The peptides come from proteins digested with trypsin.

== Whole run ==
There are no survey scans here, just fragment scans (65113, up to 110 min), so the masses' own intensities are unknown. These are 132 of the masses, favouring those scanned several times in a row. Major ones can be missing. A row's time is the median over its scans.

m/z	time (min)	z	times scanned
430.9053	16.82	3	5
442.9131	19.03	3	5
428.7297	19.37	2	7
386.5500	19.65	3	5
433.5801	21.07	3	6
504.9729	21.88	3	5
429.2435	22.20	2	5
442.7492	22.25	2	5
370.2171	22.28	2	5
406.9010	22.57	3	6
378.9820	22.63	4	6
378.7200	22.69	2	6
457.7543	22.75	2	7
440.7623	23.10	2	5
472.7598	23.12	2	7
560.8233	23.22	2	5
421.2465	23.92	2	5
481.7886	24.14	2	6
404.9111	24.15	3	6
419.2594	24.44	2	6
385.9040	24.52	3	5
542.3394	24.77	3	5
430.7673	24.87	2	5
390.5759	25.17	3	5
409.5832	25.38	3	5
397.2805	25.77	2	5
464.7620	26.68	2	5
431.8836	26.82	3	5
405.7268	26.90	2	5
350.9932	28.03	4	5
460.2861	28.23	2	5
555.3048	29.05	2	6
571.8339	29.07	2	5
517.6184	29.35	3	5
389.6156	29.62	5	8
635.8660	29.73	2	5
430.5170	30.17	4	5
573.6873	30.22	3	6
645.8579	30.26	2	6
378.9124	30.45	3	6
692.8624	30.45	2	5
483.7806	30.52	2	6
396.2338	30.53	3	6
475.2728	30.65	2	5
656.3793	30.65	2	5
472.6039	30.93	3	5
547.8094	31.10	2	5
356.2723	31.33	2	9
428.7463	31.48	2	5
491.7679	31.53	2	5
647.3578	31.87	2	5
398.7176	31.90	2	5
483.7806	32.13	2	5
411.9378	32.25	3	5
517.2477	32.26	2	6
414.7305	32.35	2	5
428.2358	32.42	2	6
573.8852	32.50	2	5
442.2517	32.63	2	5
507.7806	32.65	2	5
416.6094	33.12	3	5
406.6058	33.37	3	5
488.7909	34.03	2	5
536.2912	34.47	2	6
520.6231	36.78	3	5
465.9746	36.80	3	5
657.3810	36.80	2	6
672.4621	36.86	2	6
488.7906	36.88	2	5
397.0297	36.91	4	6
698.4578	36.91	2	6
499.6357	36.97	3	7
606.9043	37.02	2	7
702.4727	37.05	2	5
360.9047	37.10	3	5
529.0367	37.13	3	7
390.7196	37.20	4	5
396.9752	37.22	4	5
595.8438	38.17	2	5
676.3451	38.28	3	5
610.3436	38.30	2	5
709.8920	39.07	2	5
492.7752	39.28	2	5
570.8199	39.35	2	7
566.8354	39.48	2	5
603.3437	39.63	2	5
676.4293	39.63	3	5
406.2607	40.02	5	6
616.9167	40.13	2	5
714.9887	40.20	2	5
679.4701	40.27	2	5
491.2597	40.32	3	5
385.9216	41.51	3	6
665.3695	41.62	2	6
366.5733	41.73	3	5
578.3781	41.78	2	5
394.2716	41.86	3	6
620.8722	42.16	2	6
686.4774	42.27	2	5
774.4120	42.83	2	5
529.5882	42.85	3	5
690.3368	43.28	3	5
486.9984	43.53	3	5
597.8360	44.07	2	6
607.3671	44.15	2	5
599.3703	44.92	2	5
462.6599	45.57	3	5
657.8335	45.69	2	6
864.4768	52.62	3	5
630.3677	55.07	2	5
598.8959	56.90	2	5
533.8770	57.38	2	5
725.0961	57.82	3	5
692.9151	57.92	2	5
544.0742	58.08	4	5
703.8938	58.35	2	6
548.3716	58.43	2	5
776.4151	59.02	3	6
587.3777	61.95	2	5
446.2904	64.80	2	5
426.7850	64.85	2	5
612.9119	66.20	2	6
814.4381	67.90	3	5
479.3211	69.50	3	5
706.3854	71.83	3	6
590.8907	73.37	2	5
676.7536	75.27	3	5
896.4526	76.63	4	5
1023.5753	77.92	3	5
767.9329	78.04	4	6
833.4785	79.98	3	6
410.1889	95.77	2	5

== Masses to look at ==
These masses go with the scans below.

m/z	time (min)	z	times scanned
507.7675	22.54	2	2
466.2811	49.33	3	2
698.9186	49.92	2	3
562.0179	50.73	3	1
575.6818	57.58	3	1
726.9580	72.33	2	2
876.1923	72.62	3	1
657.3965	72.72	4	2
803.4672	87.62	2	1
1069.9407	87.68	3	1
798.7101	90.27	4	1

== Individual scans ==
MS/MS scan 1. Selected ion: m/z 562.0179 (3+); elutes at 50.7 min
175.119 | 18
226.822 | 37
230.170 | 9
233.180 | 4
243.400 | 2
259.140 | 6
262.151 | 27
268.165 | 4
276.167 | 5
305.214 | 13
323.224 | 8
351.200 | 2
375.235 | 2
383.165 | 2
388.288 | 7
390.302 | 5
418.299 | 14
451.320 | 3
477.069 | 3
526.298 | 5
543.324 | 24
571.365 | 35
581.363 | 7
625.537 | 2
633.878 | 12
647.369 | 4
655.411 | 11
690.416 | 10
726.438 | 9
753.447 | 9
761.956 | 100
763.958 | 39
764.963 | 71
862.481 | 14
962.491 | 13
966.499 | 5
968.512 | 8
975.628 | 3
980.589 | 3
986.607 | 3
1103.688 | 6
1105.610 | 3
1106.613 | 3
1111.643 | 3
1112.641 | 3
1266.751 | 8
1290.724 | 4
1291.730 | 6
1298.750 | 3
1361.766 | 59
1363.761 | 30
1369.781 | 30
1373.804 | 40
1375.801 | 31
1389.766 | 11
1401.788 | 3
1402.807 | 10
Peak annotations: y1 175.119 | y2 276.167 | y3 375.235 | y5 543.324 | y6 975.628 | y7 1103.688 | y8 1266.751 | y8^2 633.878 | b1 418.299 | b2 581.363 | b4^2 571.365 | b6^2 655.411 | y2-NH3 259.140 | y5-NH3 526.298 | a1 390.302 | tag ion 305.214
Candidate: [TMTpro]-LYQK[TMTpro]PAVTR
Estimated probability: 99%

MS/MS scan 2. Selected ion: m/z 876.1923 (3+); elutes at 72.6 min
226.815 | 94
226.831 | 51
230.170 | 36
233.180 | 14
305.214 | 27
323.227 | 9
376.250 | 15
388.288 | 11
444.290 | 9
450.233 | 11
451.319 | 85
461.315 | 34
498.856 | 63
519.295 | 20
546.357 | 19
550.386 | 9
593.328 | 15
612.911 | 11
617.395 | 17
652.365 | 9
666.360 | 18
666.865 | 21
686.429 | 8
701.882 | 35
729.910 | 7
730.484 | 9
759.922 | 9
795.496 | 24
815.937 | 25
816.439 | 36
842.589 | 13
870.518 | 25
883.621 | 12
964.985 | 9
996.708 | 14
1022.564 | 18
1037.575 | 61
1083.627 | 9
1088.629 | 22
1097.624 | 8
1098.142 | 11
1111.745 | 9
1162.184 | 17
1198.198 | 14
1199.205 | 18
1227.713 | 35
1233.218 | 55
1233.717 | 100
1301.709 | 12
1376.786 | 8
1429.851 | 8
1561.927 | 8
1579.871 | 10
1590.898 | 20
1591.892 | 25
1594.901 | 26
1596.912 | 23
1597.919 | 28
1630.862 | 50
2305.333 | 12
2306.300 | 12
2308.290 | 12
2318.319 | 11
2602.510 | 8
Peak annotations: y1 451.319 | y2 883.621 | y3 996.708 | y3^2 498.856 | y4 1111.745 | y5^2 612.911 | y8^2 795.496 | y13^2 1083.627 | b1 461.315 | b3 686.429 | b6 1037.575 | b6^2 519.295 | b8^2 666.360 | b9^2 701.882 | b11 1630.862 | b11^2 815.937 | b13^2 1088.629 | prec-NH3^3 870.518 | tag ion 305.214 | b8^2 iso1 666.865 | b11^2 iso1 816.439
Candidate: [TMTpro]-RPQHVDFFALDLK[TMTpro]K[TMTpro]
Estimated probability: 99%

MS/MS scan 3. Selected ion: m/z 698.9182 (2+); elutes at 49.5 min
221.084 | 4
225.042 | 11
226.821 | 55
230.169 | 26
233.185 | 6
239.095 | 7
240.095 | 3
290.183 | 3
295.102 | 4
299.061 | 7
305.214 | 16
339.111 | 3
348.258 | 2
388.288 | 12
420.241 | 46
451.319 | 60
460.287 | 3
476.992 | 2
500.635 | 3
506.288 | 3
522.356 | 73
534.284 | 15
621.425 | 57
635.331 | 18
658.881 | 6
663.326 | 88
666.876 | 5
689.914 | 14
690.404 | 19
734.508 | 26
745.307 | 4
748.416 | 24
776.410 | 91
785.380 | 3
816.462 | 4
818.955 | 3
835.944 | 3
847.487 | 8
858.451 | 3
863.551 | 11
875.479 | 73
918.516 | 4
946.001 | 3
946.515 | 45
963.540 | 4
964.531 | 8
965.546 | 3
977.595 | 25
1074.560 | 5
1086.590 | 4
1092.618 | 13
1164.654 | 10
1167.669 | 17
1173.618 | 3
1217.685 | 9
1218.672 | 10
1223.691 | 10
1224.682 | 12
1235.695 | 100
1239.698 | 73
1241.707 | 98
Peak annotations: y1 451.319 | y2 522.356 | y3 621.425 | y4 734.508 | y5 863.551 | y6 977.595 | b1 420.241 | b2 534.284 | b3 663.326 | b4 776.410 | b5 875.479 | b6 946.515 | b5-NH3 858.451 | a2 506.288 | a3 635.331 | a4 748.416 | a5 847.487 | a6 918.516 | prec-H2O^2 689.914 | prec-NH3^2 690.404 | tag ion 305.214
Candidate: [TMTpro]-DNEIVAK[TMTpro]
Estimated probability: 99%

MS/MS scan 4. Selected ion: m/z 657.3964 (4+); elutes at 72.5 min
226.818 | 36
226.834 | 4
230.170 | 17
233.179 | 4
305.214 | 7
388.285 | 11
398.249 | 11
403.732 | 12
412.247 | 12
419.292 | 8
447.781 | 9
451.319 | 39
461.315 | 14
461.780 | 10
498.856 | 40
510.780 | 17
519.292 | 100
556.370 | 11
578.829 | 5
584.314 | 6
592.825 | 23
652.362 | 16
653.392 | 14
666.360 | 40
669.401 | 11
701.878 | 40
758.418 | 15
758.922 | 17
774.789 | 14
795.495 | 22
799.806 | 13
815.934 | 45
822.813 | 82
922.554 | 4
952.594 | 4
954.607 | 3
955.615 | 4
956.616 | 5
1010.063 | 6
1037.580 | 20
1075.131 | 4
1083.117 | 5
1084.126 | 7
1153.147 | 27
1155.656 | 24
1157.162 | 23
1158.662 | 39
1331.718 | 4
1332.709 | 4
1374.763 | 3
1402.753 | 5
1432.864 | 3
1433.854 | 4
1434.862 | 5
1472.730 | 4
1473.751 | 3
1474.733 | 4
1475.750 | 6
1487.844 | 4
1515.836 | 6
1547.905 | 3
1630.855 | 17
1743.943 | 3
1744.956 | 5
Same neutral mass as scan 2, in a different charge state and at about the same time. Recurring here: that scan's b6^2, b8^2, b9^2, b11, b11^2, y1, y3^2 and y8^2.
Peak annotations: y1 451.319 | y3^2 498.856 | y4^2 556.370 | y8^2 795.495 | b1 461.315 | b4^2 412.247 | b5 922.554 | b5^2 461.780 | b6 1037.580 | b6^2 519.292 | b7^2 592.825 | b8 1331.718 | b8^2 666.360 | b9 1402.753 | b9^2 701.878 | b10 1515.836 | b10^2 758.418 | b11 1630.855 | b11^2 815.934 | b12 1743.943 | b3-NH3 669.401 | b4-NH3^2 403.732 | b6-NH3^2 510.780 | b7-NH3^2 584.314 | a9 1374.763 | a10 1487.844 | tag ion 305.214 | b10^2 iso1 758.922 | b12 iso1 1744.956
Candidate: [TMTpro]-RPQHVDFFALDLK[TMTpro]K[TMTpro]
Estimated probability: 99%

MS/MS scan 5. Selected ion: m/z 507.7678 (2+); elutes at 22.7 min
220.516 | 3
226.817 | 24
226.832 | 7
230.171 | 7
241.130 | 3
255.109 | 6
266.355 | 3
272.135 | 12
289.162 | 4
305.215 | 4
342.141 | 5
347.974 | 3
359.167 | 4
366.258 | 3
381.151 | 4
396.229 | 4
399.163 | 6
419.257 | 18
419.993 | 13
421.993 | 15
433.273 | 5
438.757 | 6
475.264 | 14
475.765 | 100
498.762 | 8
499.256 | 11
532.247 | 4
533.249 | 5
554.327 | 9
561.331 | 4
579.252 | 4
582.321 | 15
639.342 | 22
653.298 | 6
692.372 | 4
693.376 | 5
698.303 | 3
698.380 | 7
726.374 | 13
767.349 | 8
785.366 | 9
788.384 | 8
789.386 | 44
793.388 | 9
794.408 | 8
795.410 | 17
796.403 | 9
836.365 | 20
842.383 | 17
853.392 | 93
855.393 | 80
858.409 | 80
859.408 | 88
Peak annotations: y2 289.162 | y6 653.298 | b2 419.257 | b3 582.321 | b4 639.342 | b5 726.374 | y2-NH3 272.135 | y3-NH3 359.167 | y5-NH3 579.252 | a3 554.327 | a5 698.380 | prec-H2O^2 498.762 | prec-NH3^2 499.256 | tag ion 305.215
Candidate: [TMTpro]-GGYGSNR
Estimated probability: 90%

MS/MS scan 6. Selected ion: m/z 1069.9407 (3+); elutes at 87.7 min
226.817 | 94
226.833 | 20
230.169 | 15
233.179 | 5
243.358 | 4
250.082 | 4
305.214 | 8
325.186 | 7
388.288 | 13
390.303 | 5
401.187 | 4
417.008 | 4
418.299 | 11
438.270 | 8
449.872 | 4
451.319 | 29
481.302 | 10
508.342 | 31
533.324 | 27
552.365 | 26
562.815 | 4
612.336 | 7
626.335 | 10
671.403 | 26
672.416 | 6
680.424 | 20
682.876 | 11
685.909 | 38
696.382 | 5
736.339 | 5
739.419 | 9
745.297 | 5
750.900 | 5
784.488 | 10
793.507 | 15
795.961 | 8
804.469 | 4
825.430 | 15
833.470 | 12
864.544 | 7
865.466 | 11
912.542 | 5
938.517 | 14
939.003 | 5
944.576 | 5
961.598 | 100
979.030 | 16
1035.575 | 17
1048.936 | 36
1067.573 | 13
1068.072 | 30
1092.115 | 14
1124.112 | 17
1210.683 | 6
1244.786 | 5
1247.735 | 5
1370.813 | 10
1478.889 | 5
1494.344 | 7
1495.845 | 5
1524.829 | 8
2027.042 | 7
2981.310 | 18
Peak annotations: y1 451.319 | y2 552.365 | y3 680.424 | y4 793.507 | y5 864.544 | y6 961.598 | y6^2 481.302 | y9 1244.786 | y11 1478.889 | b1 418.299 | b2 533.324 | b3 696.382 | b4 825.430 | b5 938.517 | b6 1370.813 | b6^2 685.909 | b9^2 865.466 | b10^2 939.003 | b13^2 1067.573 | b14^2 1124.112 | y6-NH3 944.576 | a1 390.303 | tag ion 305.214 | b13^2 iso1 1068.072
Candidate: [TMTpro]-LDYELK[TMTpro]PM[Oxidation]DFSGIIPALQTK[TMTpro]
Estimated probability: 99%

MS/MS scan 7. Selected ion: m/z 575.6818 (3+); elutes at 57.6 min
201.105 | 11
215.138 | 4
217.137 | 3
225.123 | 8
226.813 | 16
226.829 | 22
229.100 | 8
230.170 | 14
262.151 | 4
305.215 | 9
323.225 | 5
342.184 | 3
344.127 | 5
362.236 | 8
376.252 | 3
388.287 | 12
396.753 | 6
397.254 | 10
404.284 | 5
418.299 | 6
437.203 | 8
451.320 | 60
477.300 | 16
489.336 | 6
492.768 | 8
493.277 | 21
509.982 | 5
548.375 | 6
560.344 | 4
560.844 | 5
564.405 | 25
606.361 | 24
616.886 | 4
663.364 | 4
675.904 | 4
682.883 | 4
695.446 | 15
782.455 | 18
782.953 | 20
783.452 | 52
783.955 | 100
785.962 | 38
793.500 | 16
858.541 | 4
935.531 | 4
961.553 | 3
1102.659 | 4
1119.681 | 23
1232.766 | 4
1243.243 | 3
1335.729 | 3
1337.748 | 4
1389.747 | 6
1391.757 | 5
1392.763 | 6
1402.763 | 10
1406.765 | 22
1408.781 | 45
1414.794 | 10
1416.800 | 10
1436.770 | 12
Peak annotations: y2 262.151 | y7 1119.681 | y7^2 560.344 | y8 1232.766 | y8^2 616.886 | b1 362.236 | b2 493.277 | b3 606.361 | b7^2 675.904 | y7-NH3 1102.659 | tag ion 305.215 | y7^2 iso1 560.844
Candidate: [TMTpro]-GMLPTNK[TMTpro]LSR
Estimated probability: 90%

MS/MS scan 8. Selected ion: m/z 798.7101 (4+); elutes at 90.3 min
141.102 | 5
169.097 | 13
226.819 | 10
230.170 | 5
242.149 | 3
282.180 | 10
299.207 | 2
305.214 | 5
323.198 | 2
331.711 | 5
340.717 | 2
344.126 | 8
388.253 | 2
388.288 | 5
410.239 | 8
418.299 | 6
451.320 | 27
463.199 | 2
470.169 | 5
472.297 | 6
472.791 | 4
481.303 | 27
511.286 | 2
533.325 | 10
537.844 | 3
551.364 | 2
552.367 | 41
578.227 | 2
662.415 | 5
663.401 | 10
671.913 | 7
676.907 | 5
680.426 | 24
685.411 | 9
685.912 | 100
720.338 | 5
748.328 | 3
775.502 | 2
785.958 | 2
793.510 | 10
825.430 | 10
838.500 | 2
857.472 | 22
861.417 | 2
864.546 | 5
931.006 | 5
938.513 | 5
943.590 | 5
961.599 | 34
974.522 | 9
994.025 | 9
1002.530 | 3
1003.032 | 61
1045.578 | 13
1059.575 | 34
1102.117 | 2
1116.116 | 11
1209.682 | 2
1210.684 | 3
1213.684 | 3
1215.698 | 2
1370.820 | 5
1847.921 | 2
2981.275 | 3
Against scan 6, this peptide measures about 15.99 Da lighter. Recurring here: scan 6's b6^2, y1, y2, y3, y4, y5, y6 and y6^2. Shifted by that mass, divided by the ion's charge: that scan's b9^2 to 857.472, b10^2 to 931.006, b13^2 to 1059.575, b14^2 to 1116.116.
Peak annotations: y1 451.320 | y2 552.367 | y3 680.426 | y3^2 340.717 | y4 793.510 | y5 864.546 | y6 961.599 | y6^2 481.303 | y7^2 537.844 | b1 418.299 | b2 533.325 | b4 825.430 | b5 938.513 | b6 1370.820 | b6^2 685.912 | b9^2 857.472 | b10^2 931.006 | b11^2 974.522 | b12^2 1003.032 | b13^2 1059.575 | b14^2 1116.116 | y3-H2O 662.415 | y3-NH3 663.401 | y3-H2O^2 331.711 | y4-H2O 775.502 | y4-H2O^2 388.253 | y6-H2O 943.590 | y6-H2O^2 472.297 | y6-NH3^2 472.791 | b6-H2O^2 676.907 | b12-H2O^2 994.025 | PA-CO internal 141.102 | PA internal 169.097 | LQ internal 242.149 | IPA internal 282.180 | PMD internal 344.126 | PALQ internal 410.239 | PALQT internal 511.286 | PMDFS internal 578.227 | YELK[TMTpro] internal 838.500 | tag ion 305.214
Candidate: [TMTpro]-LDYELK[TMTpro]PMDFSGIIPALQTK[TMTpro]
Estimated probability: 99%

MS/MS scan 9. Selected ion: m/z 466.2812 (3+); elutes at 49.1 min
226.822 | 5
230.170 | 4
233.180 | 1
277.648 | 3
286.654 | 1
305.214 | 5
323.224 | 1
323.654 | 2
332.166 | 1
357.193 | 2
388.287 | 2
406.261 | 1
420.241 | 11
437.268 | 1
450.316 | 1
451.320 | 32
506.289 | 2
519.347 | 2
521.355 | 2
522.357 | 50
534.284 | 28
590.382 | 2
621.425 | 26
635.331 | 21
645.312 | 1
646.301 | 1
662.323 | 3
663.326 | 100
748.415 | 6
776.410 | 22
Same neutral mass as scan 3, in a different charge state and at about the same time. Recurring here: scan 3's b1, b2, b3, b4, y1, y2 and y3.
Peak annotations: y1 451.320 | y2 522.357 | y3 621.425 | b1 420.241 | b2 534.284 | b3 663.326 | b4 776.410 | b3-H2O 645.312 | b3-NH3 646.301 | a2 506.289 | a3 635.331 | a4 748.415 | tag ion 305.214
Candidate: [TMTpro]-DNEIVAK[TMTpro]
Estimated probability: 99%

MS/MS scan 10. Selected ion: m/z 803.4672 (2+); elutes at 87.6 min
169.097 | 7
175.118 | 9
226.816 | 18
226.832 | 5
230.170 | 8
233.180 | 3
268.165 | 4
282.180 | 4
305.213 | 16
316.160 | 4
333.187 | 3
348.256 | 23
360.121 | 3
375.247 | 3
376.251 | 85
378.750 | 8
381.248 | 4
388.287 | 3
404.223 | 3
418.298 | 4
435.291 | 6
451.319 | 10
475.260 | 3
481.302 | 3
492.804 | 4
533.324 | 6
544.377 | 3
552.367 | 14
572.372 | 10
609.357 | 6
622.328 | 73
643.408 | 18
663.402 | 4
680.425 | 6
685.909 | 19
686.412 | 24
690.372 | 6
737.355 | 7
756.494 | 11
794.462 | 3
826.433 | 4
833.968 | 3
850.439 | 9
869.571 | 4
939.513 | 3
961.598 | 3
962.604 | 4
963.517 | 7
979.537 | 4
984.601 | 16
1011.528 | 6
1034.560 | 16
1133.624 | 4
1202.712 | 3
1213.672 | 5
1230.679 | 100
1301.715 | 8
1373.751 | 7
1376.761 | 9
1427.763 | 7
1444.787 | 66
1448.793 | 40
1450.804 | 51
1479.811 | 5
Peak annotations: y1 175.118 | y3 333.187 | y4 404.223 | y5 475.260 | y6 622.328 | y7 737.355 | y8 850.439 | y9 963.517 | y10 1034.560 | y11 1133.624 | y12 1230.679 | b1 376.251 | b3 572.372 | b4 643.408 | b5 756.494 | b6 869.571 | b7 984.601 | b9 1202.712 | y3-NH3 316.160 | a1 348.256 | a3 544.377 | prec-H2O^2 794.462 | PVA internal 268.165 | PVAL internal 381.248 | PVALLD internal 609.357 | tag ion 305.213
Candidate: [TMTpro]-APVALLDFAASAR
Estimated probability: 99%

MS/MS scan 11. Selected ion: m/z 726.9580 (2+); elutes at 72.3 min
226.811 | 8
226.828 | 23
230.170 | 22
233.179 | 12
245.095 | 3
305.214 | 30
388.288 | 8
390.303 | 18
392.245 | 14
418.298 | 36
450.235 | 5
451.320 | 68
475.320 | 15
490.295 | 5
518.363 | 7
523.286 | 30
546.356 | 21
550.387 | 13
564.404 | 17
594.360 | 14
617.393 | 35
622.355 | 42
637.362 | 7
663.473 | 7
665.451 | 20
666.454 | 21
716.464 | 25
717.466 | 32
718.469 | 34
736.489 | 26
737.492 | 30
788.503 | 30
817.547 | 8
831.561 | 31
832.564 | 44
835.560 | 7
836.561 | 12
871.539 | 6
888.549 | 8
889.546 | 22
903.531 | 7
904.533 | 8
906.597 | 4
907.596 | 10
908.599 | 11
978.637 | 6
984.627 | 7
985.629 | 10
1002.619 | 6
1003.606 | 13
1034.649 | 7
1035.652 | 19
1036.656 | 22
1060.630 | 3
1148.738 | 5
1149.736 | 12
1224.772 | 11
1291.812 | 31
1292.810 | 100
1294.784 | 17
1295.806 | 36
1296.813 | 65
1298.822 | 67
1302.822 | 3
Peak annotations: y1 451.320 | y2 550.387 | y3 663.473 | y5 831.561 | b1 392.245 | b2 523.286 | b3 622.355 | b6 903.531 | a3 594.360 | tag ion 305.214 | b6 iso1 904.533
Candidate: [TMTpro]-SMVPALVK[TMTpro]
Estimated probability: 80%
Looks chimeric with: [TMTpro]-LGAAVATLK[TMTpro], charge 2, m/z 726.47; its peaks: b2 475.320 | b3 546.356 | y2 564.404 | b4 617.393 | y3 665.451 | b5 716.464 | y4 736.489 | y5 835.560 | b7 888.549 | y6 906.597 | y8 1034.649

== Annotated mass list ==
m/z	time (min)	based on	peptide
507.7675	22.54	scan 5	[TMTpro]-GGYGSNR
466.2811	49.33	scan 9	[TMTpro]-DNEIVAK[TMTpro]
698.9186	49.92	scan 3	[TMTpro]-DNEIVAK[TMTpro]
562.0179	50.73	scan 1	[TMTpro]-LYQK[TMTpro]PAVTR
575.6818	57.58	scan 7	[TMTpro]-GMLPTNK[TMTpro]LSR
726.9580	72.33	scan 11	[TMTpro]-SMVPALVK[TMTpro] (uncertain)
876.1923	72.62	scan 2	[TMTpro]-RPQHVDFFALDLK[TMTpro]K[TMTpro]
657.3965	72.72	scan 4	[TMTpro]-RPQHVDFFALDLK[TMTpro]K[TMTpro]
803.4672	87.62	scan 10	[TMTpro]-APVALLDFAASAR
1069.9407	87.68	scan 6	[TMTpro]-LDYELK[TMTpro]PM[Oxidation]DFSGIIPALQTK[TMTpro]
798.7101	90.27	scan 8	[TMTpro]-LDYELK[TMTpro]PMDFSGIIPALQTK[TMTpro]